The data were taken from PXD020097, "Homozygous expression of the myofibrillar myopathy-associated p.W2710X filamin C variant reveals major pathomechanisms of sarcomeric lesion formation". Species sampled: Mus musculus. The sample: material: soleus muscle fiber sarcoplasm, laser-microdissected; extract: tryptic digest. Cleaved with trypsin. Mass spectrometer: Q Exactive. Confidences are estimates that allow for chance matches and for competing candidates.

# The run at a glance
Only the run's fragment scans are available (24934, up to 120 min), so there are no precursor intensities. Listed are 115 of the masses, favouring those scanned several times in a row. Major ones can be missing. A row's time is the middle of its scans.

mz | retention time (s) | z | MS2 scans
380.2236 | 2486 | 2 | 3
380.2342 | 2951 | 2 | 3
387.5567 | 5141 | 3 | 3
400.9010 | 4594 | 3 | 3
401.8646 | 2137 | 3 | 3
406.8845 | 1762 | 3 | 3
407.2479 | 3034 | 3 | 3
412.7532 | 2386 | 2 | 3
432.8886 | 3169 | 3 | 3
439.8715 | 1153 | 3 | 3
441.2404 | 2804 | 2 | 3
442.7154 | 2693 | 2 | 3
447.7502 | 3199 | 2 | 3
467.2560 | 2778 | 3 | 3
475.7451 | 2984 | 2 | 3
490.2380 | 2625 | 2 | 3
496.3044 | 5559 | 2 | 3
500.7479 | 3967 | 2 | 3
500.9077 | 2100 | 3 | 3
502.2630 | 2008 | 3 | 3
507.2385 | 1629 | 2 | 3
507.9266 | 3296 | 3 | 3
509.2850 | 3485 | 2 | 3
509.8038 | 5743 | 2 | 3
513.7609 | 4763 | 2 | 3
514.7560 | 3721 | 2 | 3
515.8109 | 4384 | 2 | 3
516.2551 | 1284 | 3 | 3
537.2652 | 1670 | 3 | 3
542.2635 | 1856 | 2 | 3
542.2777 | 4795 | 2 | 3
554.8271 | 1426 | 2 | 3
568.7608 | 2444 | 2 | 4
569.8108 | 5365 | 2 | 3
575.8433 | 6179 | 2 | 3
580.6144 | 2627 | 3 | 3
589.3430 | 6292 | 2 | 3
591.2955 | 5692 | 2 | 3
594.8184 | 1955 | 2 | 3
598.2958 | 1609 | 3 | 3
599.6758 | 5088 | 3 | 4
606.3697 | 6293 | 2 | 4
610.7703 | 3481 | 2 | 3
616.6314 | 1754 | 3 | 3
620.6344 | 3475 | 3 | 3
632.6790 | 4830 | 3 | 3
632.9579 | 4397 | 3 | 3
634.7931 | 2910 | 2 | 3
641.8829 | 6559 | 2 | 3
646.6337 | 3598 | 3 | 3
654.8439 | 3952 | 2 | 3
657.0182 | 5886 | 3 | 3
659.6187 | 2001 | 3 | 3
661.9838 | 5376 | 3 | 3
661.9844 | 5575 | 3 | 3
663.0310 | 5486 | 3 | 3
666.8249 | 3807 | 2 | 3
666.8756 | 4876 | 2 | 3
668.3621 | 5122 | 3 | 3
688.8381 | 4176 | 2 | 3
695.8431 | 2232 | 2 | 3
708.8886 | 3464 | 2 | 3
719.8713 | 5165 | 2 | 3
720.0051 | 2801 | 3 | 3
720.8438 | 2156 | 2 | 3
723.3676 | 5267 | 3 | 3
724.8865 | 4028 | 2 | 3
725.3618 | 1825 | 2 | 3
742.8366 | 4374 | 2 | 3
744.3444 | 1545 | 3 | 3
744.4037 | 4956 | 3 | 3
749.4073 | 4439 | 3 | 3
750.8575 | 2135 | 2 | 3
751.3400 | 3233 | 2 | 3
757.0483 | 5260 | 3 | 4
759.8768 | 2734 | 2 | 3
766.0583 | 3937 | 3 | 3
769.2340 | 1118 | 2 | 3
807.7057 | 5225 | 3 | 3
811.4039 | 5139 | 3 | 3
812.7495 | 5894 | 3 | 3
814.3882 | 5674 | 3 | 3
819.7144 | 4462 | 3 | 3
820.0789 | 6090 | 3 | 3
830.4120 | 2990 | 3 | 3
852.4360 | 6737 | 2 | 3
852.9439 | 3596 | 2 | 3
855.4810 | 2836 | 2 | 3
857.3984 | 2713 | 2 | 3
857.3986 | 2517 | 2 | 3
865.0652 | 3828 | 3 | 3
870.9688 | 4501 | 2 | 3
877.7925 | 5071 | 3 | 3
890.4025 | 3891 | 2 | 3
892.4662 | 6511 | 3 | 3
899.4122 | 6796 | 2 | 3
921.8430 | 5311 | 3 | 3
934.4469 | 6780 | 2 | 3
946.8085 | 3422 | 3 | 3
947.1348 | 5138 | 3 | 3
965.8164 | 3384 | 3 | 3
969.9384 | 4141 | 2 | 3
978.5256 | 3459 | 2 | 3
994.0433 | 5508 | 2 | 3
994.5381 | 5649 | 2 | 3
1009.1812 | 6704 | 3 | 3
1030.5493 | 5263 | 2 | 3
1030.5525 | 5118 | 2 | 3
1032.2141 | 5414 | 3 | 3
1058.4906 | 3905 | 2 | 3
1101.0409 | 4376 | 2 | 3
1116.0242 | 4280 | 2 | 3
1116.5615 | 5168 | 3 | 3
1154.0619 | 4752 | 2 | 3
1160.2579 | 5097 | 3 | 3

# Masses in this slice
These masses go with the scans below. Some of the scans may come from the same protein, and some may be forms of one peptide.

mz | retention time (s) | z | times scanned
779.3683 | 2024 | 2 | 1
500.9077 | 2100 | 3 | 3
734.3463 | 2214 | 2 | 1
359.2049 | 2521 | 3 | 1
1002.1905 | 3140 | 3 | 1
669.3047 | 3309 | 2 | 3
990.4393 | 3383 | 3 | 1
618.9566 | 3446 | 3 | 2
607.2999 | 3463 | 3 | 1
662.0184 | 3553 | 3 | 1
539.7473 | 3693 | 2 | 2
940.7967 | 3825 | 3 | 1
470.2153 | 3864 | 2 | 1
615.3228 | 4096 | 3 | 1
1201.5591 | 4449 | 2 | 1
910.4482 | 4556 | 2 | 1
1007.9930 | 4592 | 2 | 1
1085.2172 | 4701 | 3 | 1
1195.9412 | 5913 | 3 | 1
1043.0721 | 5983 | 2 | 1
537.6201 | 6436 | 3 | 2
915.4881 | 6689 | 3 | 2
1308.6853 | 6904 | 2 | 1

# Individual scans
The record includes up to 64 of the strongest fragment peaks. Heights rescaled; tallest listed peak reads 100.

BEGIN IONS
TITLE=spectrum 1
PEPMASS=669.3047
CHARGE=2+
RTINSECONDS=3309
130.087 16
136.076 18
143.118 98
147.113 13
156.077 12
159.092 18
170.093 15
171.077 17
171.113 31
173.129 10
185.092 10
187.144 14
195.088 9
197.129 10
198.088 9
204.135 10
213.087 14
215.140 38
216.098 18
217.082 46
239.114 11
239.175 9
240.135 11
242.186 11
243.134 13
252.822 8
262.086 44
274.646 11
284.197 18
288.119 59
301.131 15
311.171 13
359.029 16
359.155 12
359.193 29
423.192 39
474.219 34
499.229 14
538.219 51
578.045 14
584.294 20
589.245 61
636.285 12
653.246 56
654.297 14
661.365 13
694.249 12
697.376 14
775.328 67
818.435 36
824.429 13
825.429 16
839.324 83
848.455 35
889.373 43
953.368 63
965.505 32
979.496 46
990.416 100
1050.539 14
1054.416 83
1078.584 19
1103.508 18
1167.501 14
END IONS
Labelled peaks: 147.113 (y1 +K) | 423.192 (y3 +M[Oxidation]E) | 538.219 (y4 +D) | 653.246 (y5 +D) | 839.324 (y6 +W) | 953.368 (y7 +N) | 1054.416 (y8 +T) | 1167.501 (y9 +I) | 171.113 (b2 +GI) | 284.197 (b3 +I) | 130.087 (y1-NH3) | 359.193 (y3-CH4SO) | 474.219 (y4-CH4SO) | 589.245 (y5-CH4SO) | 775.328 (y6-CH4SO) | 889.373 (y7-CH4SO) | 990.416 (y8-CH4SO) | 1103.508 (y9-CH4SO) | 143.118 (a2) | 159.092 (imm W)
Matches: {"GIITNWDDM[Oxidation]EK": 0.99}
From: Actin, alpha skeletal muscle (Acta1, P68134) (or a close relative)

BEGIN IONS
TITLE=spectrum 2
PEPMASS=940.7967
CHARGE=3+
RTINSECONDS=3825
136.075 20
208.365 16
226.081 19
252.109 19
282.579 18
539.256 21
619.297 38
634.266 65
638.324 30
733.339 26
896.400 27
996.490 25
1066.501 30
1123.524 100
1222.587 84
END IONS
Labelled peaks: 634.266 (y5) | 733.339 (y6 +V) | 896.400 (y7 +Y) | 1066.501 (y9 +GL) | 1123.524 (y10 +G) | 1222.587 (y11 +V) | 252.109 (b2 +NH) | 539.256 (b5 +SSL) | 638.324 (b6 +V) | 619.297 (b11^2+) | 136.075 (imm Y)
Matches: {"NHSSLVTQQNQVYVVGGLYVDEENK": 0.90}
From: Kelch-like protein 41 (Klhl41, A2AUC9)

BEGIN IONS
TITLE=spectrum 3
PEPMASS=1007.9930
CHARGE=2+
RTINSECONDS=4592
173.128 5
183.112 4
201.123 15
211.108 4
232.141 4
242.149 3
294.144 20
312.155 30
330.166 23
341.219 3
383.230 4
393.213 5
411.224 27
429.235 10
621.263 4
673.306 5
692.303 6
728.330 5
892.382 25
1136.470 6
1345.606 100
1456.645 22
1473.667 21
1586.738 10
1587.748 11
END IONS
Labelled peaks: 232.141 (y2 +GR) | 621.263 (y5 +MEE) | 692.303 (y6 +A) | 892.382 (y8 +AE) | 1345.606 (y12) | 673.306 (y12^2+) | 1473.667 (y13 +Q) | 1586.738 (y14 +I) | 330.166 (b3 +EVT) | 429.235 (b4 +V) | 1456.645 (y13-NH3) | 728.330 (y13-H2O^2+) | 211.108 (b2-H2O) | 312.155 (b3-H2O) | 411.224 (b4-H2O) | 201.123 (a2) | 242.149 (int(IQ)) | 341.219 (int(VIQ)) | 1587.748 (y14 13C)
Matches: {"EVTVIQPLQDAEAMEEGR": 0.90}
From: Obscurin (Obscn, A2AAJ9)

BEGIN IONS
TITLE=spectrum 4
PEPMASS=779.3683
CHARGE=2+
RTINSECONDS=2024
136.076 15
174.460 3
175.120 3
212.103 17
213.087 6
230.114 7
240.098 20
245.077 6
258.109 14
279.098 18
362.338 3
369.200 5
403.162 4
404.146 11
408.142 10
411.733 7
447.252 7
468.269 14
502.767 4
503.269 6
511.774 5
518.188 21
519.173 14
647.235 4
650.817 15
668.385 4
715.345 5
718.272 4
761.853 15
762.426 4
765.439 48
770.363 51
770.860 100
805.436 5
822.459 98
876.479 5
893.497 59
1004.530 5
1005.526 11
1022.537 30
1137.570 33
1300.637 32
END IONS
Labelled peaks: 175.120 (y1 +R) | 369.200 (y2 +H[Carbamidomethyl]) | 468.269 (y3 +V) | 668.385 (y5 +SI) | 765.439 (y6 +P) | 822.459 (y7 +G) | 411.733 (y7^2+) | 893.497 (y8 +A) | 447.252 (y8^2+) | 1022.537 (y9 +E) | 511.774 (y9^2+) | 1137.570 (y10 +D) | 1300.637 (y11 +Y) | 650.817 (y11^2+) | 715.345 (y12^2+ +E) | 258.109 (b2 +QE) | 805.436 (y7-NH3) | 876.479 (y8-NH3) | 1004.530 (y9-H2O) | 502.767 (y9-H2O^2+) | 240.098 (b2-H2O) | 403.162 (b3-H2O) | 404.146 (b3-NH3) | 518.188 (b4-H2O) | 519.173 (b4-NH3) | 647.235 (b5-H2O) | 718.272 (b6-H2O) | 230.114 (a2) | 770.363 (precursor-H2O^2+) | 770.860 (precursor-NH3^2+) | 245.077 (int(DE)) | 279.098 (int(YD)) | 408.142 (int(EYD)) | 136.076 (imm Y)
Matches: {"QEYDEAGPSIVH[Carbamidomethyl]R": 0.90}
From: Actin, alpha skeletal muscle (Acta1, P68134) (or a close relative)

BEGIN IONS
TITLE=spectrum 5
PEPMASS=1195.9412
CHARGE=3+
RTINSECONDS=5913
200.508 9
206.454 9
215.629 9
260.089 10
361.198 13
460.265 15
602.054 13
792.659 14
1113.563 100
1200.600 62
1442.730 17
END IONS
Labelled peaks: 361.198 (y2 +WR) | 460.265 (y3 +V) | 1113.563 (y9) | 1200.600 (y10 +S) | 1442.730 (y12 +EL)
Matches: {"FSKPLEPVEGELGGTVMLVC[Carbamidomethyl]ELSPEQAEVVWR": 0.60}
From: Obscurin (Obscn, A2AAJ9), if the peptide is right

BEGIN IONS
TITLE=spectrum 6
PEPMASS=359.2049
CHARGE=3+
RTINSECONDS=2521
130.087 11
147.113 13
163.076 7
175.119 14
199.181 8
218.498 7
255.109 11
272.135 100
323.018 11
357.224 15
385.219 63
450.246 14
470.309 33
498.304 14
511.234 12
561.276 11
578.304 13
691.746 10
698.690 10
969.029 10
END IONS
Labelled peaks: 175.119 (y1 +R) | 450.246 (y3 +QF) | 578.304 (y4 +Q) | 272.135 (b2 +RD) | 385.219 (b3 +L) | 498.304 (b4 +L) | 561.276 (y4-NH3) | 255.109 (b2-NH3) | 357.224 (a3) | 470.309 (a4)
Matches: {"RDLLQQFR": 0.99}
From: Plectin (Plec, Q9QXS1)

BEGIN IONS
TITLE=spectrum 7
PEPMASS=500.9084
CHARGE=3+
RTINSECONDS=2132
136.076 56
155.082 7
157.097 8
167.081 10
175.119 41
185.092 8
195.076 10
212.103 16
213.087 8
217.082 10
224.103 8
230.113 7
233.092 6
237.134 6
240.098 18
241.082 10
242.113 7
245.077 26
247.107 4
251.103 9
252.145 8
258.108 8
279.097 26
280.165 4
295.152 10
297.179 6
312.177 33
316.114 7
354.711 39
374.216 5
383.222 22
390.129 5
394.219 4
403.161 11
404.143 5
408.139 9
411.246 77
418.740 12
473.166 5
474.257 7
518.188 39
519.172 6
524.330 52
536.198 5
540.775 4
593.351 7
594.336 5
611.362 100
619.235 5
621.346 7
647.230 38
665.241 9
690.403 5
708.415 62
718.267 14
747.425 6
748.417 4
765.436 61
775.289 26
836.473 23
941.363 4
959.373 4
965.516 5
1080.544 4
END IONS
Relative to scan 4, the neutral mass is about 57.02 Da lighter. The peaks in common include that scan's b2 and y1. Shifted by that mass: that scan's y2 to 312.177, y3 to 411.246, y5 to 611.362, y6 to 708.415, y7 to 765.436.
Labelled peaks: 175.119 (y1 +R) | 312.177 (y2 +H) | 411.246 (y3 +V) | 524.330 (y4 +I) | 611.362 (y5 +S) | 708.415 (y6 +P) | 354.711 (y6^2+) | 765.436 (y7 +G) | 383.222 (y7^2+) | 836.473 (y8 +A) | 418.740 (y8^2+) | 965.516 (y9 +E) | 1080.544 (y10 +D) | 540.775 (y10^2+) | 258.108 (b2 +QE) | 536.198 (b4 +YD) | 665.241 (b5 +E) | 295.152 (y2-NH3) | 394.219 (y3-NH3) | 593.351 (y5-H2O) | 594.336 (y5-NH3) | 297.179 (y5-H2O^2+) | 690.403 (y6-H2O) | 747.425 (y7-H2O) | 748.417 (y7-NH3) | 374.216 (y7-H2O^2+) | 474.257 (y9-H2O^2+) | 240.098 (b2-H2O) | 241.082 (b2-NH3) | 403.161 (b3-H2O) | 404.143 (b3-NH3) | 518.188 (b4-H2O) | 519.172 (b4-NH3) | 647.230 (b5-H2O) | 718.267 (b6-H2O) | 775.289 (b7-H2O) | 959.373 (b9-H2O) | 230.113 (a2) | 155.082 (int(GP)) | 157.097 (int(PS-CO)) | 167.081 (int(PS-H2O)) | 185.092 (int(PS)) | 217.082 (int(DE-CO)) | 224.103 (int(GPS-H2O)) | 237.134 (int(VH)) | 242.113 (int(GPS)) | 245.077 (int(DE)) | 251.103 (int(YD-CO)) | 279.097 (int(YD)) | 316.114 (int(DEA)) | 390.129 (int(EYD-H2O)) | 408.139 (int(EYD)) | 136.076 (imm Y)
Matches: {"QEYDEAGPSIVHR": 0.99}
From: Actin, alpha skeletal muscle (Acta1, P68134) (or a close relative)

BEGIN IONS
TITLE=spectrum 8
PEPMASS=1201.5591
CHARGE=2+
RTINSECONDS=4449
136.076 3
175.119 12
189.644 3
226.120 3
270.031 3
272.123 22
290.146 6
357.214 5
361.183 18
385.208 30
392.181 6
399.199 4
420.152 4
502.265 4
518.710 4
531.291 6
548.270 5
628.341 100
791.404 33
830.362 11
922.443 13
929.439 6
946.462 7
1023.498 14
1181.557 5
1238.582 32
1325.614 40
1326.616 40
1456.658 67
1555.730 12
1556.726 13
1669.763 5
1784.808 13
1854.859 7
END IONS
Labelled peaks: 175.119 (y1 +R) | 290.146 (y2 +D) | 361.183 (y3 +A) | 531.291 (y5 +GI) | 628.341 (y6 +P) | 791.404 (y7 +Y) | 922.443 (y8 +M) | 1023.498 (y9 +T) | 1181.557 (y11 +GT) | 1238.582 (y12 +G) | 1325.614 (y13 +S) | 1456.658 (y14 +M) | 1555.730 (y15 +V) | 1669.763 (y16 +N) | 1854.859 (y18 +AN) | 272.123 (b2 +K[Formyl]D) | 385.208 (b3 +L) | 548.270 (b4 +Y) | 946.462 (b8) | 830.362 (b7-NH3) | 929.439 (b8-NH3) | 357.214 (a3) | 392.181 (int(DLY)) | 399.199 (int(ANNV)) | 136.076 (imm Y) | 1326.616 (y13 13C) | 1556.726 (y15 13C)
Matches: {"K[Formyl]DLYANNVMSGGTTMYPGIADR": 0.65, "[Formyl]-KDLYANNVMSGGTTMYPGIADR": 0.20}
The doubt is over which residue is modified.
From: Actin, alpha skeletal muscle (Acta1, P68134)

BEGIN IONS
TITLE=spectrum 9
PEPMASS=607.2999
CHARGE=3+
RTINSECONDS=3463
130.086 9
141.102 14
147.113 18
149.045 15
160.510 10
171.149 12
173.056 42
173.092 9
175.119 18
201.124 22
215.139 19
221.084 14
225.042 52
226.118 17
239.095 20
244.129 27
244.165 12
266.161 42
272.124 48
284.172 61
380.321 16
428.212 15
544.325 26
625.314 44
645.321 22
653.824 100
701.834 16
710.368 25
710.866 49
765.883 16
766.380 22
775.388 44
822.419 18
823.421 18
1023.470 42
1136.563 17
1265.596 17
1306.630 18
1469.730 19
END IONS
Labelled peaks: 147.113 (y1 +K) | 284.172 (y2 +H) | 544.325 (y4 +FL) | 822.419 (y6 +YD) | 625.314 (y10^2+) | 653.824 (y11^2+ +G) | 710.368 (y12^2+ +L) | 173.056 (b2 +DG) | 272.124 (b3 +V) | 130.086 (y1-NH3) | 266.161 (y2-H2O) | 765.883 (y13-H2O^2+) | 766.380 (y13-NH3^2+) | 244.129 (a3) | 428.212 (int(PSDK)) | 823.421 (y6 13C)
Matches: {"DGVELGPSDKYDFLHK": 0.99}
From: Obscurin (Obscn, A2AAJ9)

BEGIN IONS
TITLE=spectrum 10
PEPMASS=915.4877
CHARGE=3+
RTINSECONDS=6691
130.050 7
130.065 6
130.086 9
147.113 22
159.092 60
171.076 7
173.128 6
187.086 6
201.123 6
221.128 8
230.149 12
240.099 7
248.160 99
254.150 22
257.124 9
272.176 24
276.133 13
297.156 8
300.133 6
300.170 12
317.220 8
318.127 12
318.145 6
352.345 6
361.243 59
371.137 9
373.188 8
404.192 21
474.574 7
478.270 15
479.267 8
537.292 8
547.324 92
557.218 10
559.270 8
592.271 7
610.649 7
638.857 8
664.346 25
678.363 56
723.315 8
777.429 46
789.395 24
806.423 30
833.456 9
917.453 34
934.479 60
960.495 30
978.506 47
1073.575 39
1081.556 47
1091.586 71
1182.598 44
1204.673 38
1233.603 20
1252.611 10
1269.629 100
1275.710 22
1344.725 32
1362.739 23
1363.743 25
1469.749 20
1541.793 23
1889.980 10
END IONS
Labelled peaks: 147.113 (y1 +K) | 248.160 (y2 +T) | 361.243 (y3 +I) | 547.324 (y4 +W) | 678.363 (y5 +M) | 806.423 (y6 +Q) | 934.479 (y7 +Q) | 1081.556 (y8 +F) | 1182.598 (y9 +T) | 1269.629 (y10 +S) | 1469.749 (y12 +SL) | 478.270 (b4) | 664.346 (b5 +W) | 777.429 (b6 +I) | 978.506 (b9 +GGS) | 1091.586 (b10 +I) | 1204.673 (b11 +L) | 1275.710 (b12 +A) | 1362.739 (b13 +S) | 130.086 (y1-NH3) | 230.149 (y2-H2O) | 789.395 (y6-NH3) | 917.453 (y7-NH3) | 1252.611 (y10-NH3) | 960.495 (b9-H2O) | 1073.575 (b10-H2O) | 537.292 (b10-H2O^2+) | 1344.725 (b13-H2O) | 173.128 (int(SI-CO)) | 201.123 (int(SI)) | 257.124 (int(QQ)) | 272.176 (int(WI-CO)) | 276.133 (int(FQ)) | 300.170 (int(WI)) | 318.127 (int(MW)) | 373.188 (int(SVW)) | 404.192 (int(FQQ)) | 559.270 (int(QMWI)) | 159.092 (imm W) | 1363.743 (b13 13C)
Matches: {"KYSVWIGGSILASLSTFQQMWITK": 0.99}
From: Actin, alpha skeletal muscle (Acta1, P68134)

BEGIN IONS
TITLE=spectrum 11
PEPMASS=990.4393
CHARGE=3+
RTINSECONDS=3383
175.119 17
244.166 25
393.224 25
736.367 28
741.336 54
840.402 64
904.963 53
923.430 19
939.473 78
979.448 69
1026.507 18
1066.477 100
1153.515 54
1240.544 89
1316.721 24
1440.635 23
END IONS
Labelled peaks: 175.119 (y1 +R) | 393.224 (y3 +AF) | 736.367 (y6 +LDD) | 979.448 (y9 +GGE) | 1066.477 (y10 +S) | 1153.515 (y11 +S) | 1240.544 (y12 +S) | 1440.635 (y14 +AE) | 741.336 (b7) | 840.402 (b8 +V) | 939.473 (b9 +V) | 1026.507 (b10 +S)
Matches: {"VSHSAC[Carbamidomethyl]VVVSGTESEAESSSGGELDDAFR": 0.90}
From: Obscurin (Obscn, A2AAJ9)

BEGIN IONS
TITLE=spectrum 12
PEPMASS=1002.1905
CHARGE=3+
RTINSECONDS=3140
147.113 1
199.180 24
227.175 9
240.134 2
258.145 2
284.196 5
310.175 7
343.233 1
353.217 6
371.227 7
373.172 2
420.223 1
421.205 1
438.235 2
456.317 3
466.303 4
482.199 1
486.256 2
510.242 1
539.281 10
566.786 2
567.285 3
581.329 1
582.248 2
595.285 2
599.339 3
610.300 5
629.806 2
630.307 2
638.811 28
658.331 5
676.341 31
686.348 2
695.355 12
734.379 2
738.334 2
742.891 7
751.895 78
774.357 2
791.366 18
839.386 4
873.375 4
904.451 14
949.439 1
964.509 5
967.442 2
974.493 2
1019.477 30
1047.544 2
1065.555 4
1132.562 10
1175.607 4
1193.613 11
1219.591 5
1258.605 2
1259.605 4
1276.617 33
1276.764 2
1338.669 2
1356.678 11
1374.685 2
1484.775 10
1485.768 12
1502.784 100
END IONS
Labelled peaks: -
Matches: none found

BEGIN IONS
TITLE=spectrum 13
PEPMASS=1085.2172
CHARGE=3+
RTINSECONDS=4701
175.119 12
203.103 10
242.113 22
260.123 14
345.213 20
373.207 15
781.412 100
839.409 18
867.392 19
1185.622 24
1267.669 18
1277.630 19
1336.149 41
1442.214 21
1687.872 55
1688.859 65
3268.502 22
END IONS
Labelled peaks: 175.119 (y1 +R) | 781.412 (y6) | 1185.622 (y10) | 1687.872 (y14) | 1277.630 (y23^2+) | 203.103 (b2 +TT) | 260.123 (b3 +G) | 373.207 (b4 +I) | 242.113 (b3-H2O) | 345.213 (a4)
Matches: {"TTGIVLDSGDGVTHNVPIYEGYALPH[Carbamidomethyl]AIMR": 0.35}
From: Actin, alpha skeletal muscle (Acta1, P68134) (or a close relative), if the peptide is right

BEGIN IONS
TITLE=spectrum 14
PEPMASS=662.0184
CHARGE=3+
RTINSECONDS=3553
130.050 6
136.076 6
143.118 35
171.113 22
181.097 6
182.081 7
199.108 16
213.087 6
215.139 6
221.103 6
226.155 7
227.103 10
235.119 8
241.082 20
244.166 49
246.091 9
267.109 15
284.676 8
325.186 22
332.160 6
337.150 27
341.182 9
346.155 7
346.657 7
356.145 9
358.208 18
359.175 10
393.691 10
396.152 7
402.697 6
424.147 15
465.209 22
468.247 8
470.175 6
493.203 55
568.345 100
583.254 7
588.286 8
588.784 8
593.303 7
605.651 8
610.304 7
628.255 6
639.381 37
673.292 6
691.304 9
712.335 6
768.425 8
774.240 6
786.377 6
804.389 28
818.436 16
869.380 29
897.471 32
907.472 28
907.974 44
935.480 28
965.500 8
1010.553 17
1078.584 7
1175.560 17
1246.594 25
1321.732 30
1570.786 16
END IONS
Labelled peaks: 244.166 (y2 +PK) | 358.208 (y3 +N) | 568.345 (y5 +PL) | 284.676 (y5^2+) | 639.381 (y6 +A) | 768.425 (y7 +E) | 897.471 (y8 +T[Formyl]) | 1010.553 (y9 +L) | 1321.732 (y12 +PTL) | 907.472 (y16^2+) | 171.113 (b2 +VA) | 332.160 (b6^2+) | 226.155 (y2-H2O) | 341.182 (y3-NH3) | 143.118 (a2) | 181.097 (int(PT-H2O)) | 199.108 (int(PT)) | 215.139 (int(TL)) | 227.103 (int(PE)) | 235.119 (int(HP)) | 267.109 (int(EH)) | 325.186 (int(PLN)) | 356.145 (int(PEE)) | 396.152 (int(EEH)) | 465.209 (int(EHPT)) | 493.203 (int(PEEH)) | 691.304 (int(PEEHPT)) | 907.974 (y16^2+ 13C)
Matches: {"VAPEEHPTLLT[Formyl]EAPLNPK": 0.90}
From: Actin, alpha skeletal muscle (Acta1, P68134) (or a close relative)

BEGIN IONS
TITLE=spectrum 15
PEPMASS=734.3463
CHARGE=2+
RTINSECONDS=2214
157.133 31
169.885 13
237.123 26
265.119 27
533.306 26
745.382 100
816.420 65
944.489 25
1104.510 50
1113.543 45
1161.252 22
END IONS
Labelled peaks: 533.306 (y5) | 745.382 (y7 +PD) | 816.420 (y8 +A) | 944.489 (y9 +Q) | 1104.510 (y10 +C[Carbamidomethyl]) | 265.119 (b2 +TY) | 237.123 (a2)
Matches: {"TYVC[Carbamidomethyl]QAPDTGVTR": 0.99}
From: Obscurin (Obscn, A2AAJ9)

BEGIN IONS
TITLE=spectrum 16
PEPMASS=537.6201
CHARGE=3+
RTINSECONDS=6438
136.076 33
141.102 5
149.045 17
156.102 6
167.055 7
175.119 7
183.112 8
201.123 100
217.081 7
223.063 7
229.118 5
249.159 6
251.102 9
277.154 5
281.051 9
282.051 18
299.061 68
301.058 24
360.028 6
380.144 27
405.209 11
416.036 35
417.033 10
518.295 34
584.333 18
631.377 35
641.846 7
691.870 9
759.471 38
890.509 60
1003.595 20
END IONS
Labelled peaks: 175.119 (y1 +R) | 405.209 (y3 +TE) | 518.295 (y4 +L) | 631.377 (y5 +I) | 759.471 (y6 +K) | 890.509 (y7 +M) | 1003.595 (y8 +L) | 691.870 (y11^2+ +TDY) | 229.118 (b2 +DL) | 201.123 (a2) | 217.081 (int(TD)) | 249.159 (int(YL-CO)) | 277.154 (int(YL)) | 380.144 (int(TDY)) | 136.076 (imm Y)
Matches: {"DLTDYLMKILTER": 0.99}
From: Actin, alpha skeletal muscle (Acta1, P68134) (or a close relative)

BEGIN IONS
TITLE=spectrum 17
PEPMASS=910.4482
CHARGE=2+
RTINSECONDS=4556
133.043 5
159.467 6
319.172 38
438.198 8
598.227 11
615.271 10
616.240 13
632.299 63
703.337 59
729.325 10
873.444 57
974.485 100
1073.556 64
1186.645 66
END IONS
Labelled peaks: 319.172 (y3 +SGR) | 632.299 (y6 +PTD) | 703.337 (y7 +A) | 873.444 (y9 +GL) | 974.485 (y10 +T) | 1073.556 (y11 +V) | 1186.645 (y12 +L) | 615.271 (y6-NH3) | 616.240 (b6-H2O) | 729.325 (b7-H2O) | 133.043 (imm C(cam))
Matches: {"DGTC[Carbamidomethyl]SLLVTGLAPTDSGR": 0.90}
From: Obscurin (Obscn, A2AAJ9)

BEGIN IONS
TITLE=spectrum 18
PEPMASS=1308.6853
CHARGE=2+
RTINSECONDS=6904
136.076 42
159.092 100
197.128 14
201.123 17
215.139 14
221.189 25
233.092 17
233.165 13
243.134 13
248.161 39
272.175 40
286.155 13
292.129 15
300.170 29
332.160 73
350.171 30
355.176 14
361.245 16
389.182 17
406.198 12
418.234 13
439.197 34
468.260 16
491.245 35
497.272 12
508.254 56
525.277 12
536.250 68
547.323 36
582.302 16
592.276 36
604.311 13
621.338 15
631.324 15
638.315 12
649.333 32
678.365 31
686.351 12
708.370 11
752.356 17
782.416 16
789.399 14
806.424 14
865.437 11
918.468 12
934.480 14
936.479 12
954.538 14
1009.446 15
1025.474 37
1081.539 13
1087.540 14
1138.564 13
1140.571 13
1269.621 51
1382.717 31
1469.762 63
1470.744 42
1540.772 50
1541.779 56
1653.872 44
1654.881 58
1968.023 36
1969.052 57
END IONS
Against scan 10, this peptide measures about 128.09 Da lighter. Recurring here: that scan's y3, y4, y5, y6, y7, y8, y10 and y12. Moved by the same mass: scan 10's b5 to 536.250 (b4 here), b6 to 649.333 (b5 here).
Labelled peaks: 248.161 (y2 +TK) | 361.245 (y3 +I) | 547.323 (y4 +W) | 678.365 (y5 +M) | 806.424 (y6 +Q) | 934.480 (y7 +Q) | 1081.539 (y8 +F) | 1269.621 (y10 +ST) | 1382.717 (y11 +L) | 1469.762 (y12 +S) | 1540.772 (y13 +A) | 1653.872 (y14 +L) | 1968.023 (y18) | 350.171 (b3 +YSV) | 536.250 (b4 +W) | 649.333 (b5 +I) | 789.399 (y6-NH3) | 233.092 (b2-H2O) | 332.160 (b3-H2O) | 631.324 (b5-H2O) | 508.254 (a4) | 621.338 (a5) | 197.128 (int(IT-H2O)) | 201.123 (int(SI)) | 215.139 (int(IT)) | 272.175 (int(WI-CO)) | 286.155 (int(VW)) | 300.170 (int(WI)) | 136.076 (imm Y) | 159.092 (imm W) | 1541.779 (y13 13C) | 1654.881 (y14 13C)
Matches: {"YSVWIGGSILASLSTFQQMWITK": 0.99}
From: Actin, alpha skeletal muscle (Acta1, P68134)

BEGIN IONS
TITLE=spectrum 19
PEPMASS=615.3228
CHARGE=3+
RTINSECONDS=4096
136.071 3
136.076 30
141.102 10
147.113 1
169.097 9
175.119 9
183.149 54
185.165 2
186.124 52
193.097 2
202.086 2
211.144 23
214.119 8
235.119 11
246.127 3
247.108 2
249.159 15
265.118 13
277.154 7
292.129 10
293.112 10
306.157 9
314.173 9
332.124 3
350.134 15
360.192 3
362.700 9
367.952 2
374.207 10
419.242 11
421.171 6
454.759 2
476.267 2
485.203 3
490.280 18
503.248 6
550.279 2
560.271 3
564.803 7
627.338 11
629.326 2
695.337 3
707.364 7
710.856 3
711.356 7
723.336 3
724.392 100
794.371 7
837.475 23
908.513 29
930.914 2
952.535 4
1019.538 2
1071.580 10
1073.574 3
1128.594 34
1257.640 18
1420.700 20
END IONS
Labelled peaks: 175.119 (y1 +R) | 306.157 (y2 +M) | 419.242 (y3 +I) | 490.280 (y4 +A) | 627.338 (y5 +H) | 314.173 (y5^2+) | 724.392 (y6 +P) | 362.700 (y6^2+) | 837.475 (y7 +L) | 908.513 (y8 +A) | 454.759 (y8^2+) | 1071.580 (y9 +Y) | 1128.594 (y10 +G) | 564.803 (y10^2+) | 1257.640 (y11 +E) | 629.326 (y11^2+) | 1420.700 (y12 +Y) | 710.856 (y12^2+) | 214.119 (b2 +NV) | 707.364 (y6-NH3) | 186.124 (a2) | 183.149 (int(PI-CO)) | 211.144 (int(PI)) | 235.119 (int(PH)) | 249.159 (int(IY-CO)) | 265.118 (int(YE-CO)) | 277.154 (int(IY)) | 292.129 (int(GYA)) | 293.112 (int(YE)) | 332.124 (int(YEG-H2O)) | 350.134 (int(YEG)) | 374.207 (int(PIY)) | 421.171 (int(EGYA)) | 503.248 (int(PIYE)) | 550.279 (int(PHAIM)) | 560.271 (int(PIYEG)) | 723.336 (int(PIYEGY)) | 136.076 (imm Y)
Matches: {"NVPIYEGYALPHAIMR": 0.99}
From: Actin, alpha skeletal muscle (Acta1, P68134) (or a close relative)

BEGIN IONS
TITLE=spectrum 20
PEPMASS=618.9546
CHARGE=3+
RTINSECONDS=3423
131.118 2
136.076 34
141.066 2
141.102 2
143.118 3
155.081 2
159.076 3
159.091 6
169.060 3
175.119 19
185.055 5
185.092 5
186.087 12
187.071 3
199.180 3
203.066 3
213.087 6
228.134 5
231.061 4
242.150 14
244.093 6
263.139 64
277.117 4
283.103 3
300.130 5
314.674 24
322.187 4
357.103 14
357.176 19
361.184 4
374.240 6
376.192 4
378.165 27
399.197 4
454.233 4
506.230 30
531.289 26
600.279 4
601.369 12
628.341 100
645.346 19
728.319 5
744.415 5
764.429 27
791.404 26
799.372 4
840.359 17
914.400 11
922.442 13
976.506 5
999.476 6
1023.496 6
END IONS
Labelled peaks: 175.119 (y1 +R) | 361.184 (y3 +AD) | 531.289 (y5 +GI) | 628.341 (y6 +P) | 314.674 (y6^2+) | 791.404 (y7 +Y) | 922.442 (y8 +M) | 1023.496 (y9 +T) | 186.087 (b2 +AN) | 300.130 (b3 +N) | 399.197 (b4 +V) | 169.060 (b2-NH3) | 283.103 (b3-NH3) | 141.066 (int(GT-H2O)) | 155.081 (int(PG)) | 159.076 (int(GT)) | 187.071 (int(AD)) | 242.150 (int(GIA)) | 357.176 (int(GIAD)) | 136.076 (imm Y)
Matches: {"ANNVMSGGTTMYPGIADR": 0.99}
From: Actin, alpha skeletal muscle (Acta1, P68134)

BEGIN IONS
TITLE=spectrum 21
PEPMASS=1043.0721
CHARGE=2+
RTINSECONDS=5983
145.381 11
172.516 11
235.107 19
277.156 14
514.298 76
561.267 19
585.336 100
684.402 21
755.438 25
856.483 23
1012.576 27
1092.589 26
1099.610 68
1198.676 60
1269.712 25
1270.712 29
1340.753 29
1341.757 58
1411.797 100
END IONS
Labelled peaks: 514.298 (y4) | 585.336 (y5 +A) | 684.402 (y6 +V) | 755.438 (y7 +A) | 856.483 (y8 +T) | 1012.576 (y9 +K[Formyl]) | 1099.610 (y10 +S) | 1198.676 (y11 +V) | 1269.712 (y12 +A) | 1340.753 (y13 +A) | 1411.797 (y14 +A) | 561.267 (b6) | 235.107 (a2) | 1270.712 (y12 13C)
Matches: {"DFLAGGIAAAVSK[Formyl]TAVAPIER": 0.90}
From: ADP/ATP translocase 1 (Slc25a4, P48962)

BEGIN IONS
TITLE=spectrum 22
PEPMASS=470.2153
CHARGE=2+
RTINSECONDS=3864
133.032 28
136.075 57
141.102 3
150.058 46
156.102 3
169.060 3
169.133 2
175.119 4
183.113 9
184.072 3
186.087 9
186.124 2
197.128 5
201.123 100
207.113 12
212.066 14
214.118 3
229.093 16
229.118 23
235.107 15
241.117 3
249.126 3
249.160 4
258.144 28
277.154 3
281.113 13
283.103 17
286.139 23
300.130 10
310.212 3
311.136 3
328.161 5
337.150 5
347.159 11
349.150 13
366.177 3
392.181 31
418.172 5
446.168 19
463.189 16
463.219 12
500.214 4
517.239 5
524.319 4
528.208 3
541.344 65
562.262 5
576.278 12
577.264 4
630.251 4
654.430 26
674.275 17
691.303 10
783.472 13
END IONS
Labelled peaks: 150.058 (y1 +M) | 249.126 (y2 +V) | 229.118 (b2 +DL) | 392.181 (b3 +Y) | 463.219 (b4 +A) | 577.264 (b5 +N) | 691.303 (b6 +N) | 674.275 (b6-NH3) | 201.123 (a2) | 186.087 (int(AN)) | 186.124 (int(NV-CO)) | 207.113 (int(YA-CO)) | 214.118 (int(NV)) | 229.093 (int(NN)) | 235.107 (int(YA)) | 249.160 (int(LY-CO)) | 277.154 (int(LY)) | 300.130 (int(ANN)) | 328.161 (int(NNV)) | 349.150 (int(YAN)) | 463.189 (int(YANN)) | 136.075 (imm Y)
Matches: {"DLYANNVM": 0.99}
From: Actin, alpha skeletal muscle (Acta1, P68134)

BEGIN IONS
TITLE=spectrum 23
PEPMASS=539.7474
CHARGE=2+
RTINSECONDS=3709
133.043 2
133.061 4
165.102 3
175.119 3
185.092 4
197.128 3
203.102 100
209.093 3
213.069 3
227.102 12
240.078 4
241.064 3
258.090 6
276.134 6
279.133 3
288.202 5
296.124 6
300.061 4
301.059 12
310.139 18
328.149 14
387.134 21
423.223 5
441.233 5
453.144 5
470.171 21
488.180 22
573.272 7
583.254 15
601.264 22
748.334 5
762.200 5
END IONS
Labelled peaks: 203.102 (y2 +PS) | 258.090 (b2 +C[Carbamidomethyl]P) | 387.134 (b3 +E) | 488.180 (b4 +T) | 601.264 (b5 +L) | 748.334 (b6 +F) | 185.092 (y2-H2O) | 240.078 (b2-H2O) | 470.171 (b4-H2O) | 583.254 (b5-H2O) | 133.043 (a1) | 573.272 (a5) | 209.093 (int(PE-H2O)) | 227.102 (int(PE)) | 276.134 (int(FQ)) | 310.139 (int(PET-H2O)) | 328.149 (int(PET)) | 441.233 (int(PETL))
Matches: {"C[Carbamidomethyl]PETLFQPS": 0.99}
From: Actin, alpha skeletal muscle (Acta1, P68134) (or a close relative)

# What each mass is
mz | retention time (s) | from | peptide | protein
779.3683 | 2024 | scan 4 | QEYDEAGPSIVH[Carbamidomethyl]R | Acta1 (or a close relative)
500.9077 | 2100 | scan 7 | QEYDEAGPSIVHR | Acta1 (or a close relative)
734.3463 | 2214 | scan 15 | TYVC[Carbamidomethyl]QAPDTGVTR | Obscn
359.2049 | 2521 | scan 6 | RDLLQQFR | Plec
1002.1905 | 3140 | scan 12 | unlabelled | -
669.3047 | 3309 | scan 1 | GIITNWDDM[Oxidation]EK | Acta1 (or a close relative)
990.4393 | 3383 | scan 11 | VSHSAC[Carbamidomethyl]VVVSGTESEAESSSGGELDDAFR | Obscn
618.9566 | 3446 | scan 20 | ANNVMSGGTTMYPGIADR | Acta1
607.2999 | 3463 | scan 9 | DGVELGPSDKYDFLHK | Obscn
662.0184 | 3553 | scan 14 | VAPEEHPTLLT[Formyl]EAPLNPK | Acta1 (or a close relative)
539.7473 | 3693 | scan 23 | C[Carbamidomethyl]PETLFQPS | Acta1 (or a close relative)
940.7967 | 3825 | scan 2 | NHSSLVTQQNQVYVVGGLYVDEENK | Klhl41
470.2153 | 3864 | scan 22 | DLYANNVM | Acta1
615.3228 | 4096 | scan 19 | NVPIYEGYALPHAIMR | Acta1 (or a close relative)
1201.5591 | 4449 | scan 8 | K[Formyl]DLYANNVMSGGTTMYPGIADR (site uncertain) | Acta1
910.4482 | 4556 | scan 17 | DGTC[Carbamidomethyl]SLLVTGLAPTDSGR | Obscn
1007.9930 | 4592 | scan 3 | EVTVIQPLQDAEAMEEGR | Obscn
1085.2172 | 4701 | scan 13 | TTGIVLDSGDGVTHNVPIYEGYALPH[Carbamidomethyl]AIMR (only a guess) | Acta1 (or a close relative), if the peptide is right
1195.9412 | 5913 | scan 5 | FSKPLEPVEGELGGTVMLVC[Carbamidomethyl]ELSPEQAEVVWR (uncertain) | Obscn, if the peptide is right
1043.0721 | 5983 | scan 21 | DFLAGGIAAAVSK[Formyl]TAVAPIER | Slc25a4
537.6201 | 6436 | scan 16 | DLTDYLMKILTER | Acta1 (or a close relative)
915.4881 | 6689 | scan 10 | KYSVWIGGSILASLSTFQQMWITK | Acta1
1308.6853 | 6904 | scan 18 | YSVWIGGSILASLSTFQQMWITK | Acta1

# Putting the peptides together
- Scans 1, 4, 7, 8, 10, 14, 16, 18, 19, 20, 22 and 23: 11 peptides of Actin, alpha skeletal muscle (Acta1, P68134). These scans cover residues 76-86, 98-115, 164-179, 186-198, 259-267, 293-314 and 338-374 of its 377 residues. 6 of the peptides could also come from a close relative. Scan 13 may belong here too.
- Scans 3, 9, 11, 15 and 17: 5 peptides of Obscurin (Obscn, A2AAJ9). These scans cover residues 2989-3006, 3114-3129, 5900-5917, 5929-5957 and 7292-7304 of its 8886 residues. Scan 5 may belong here too.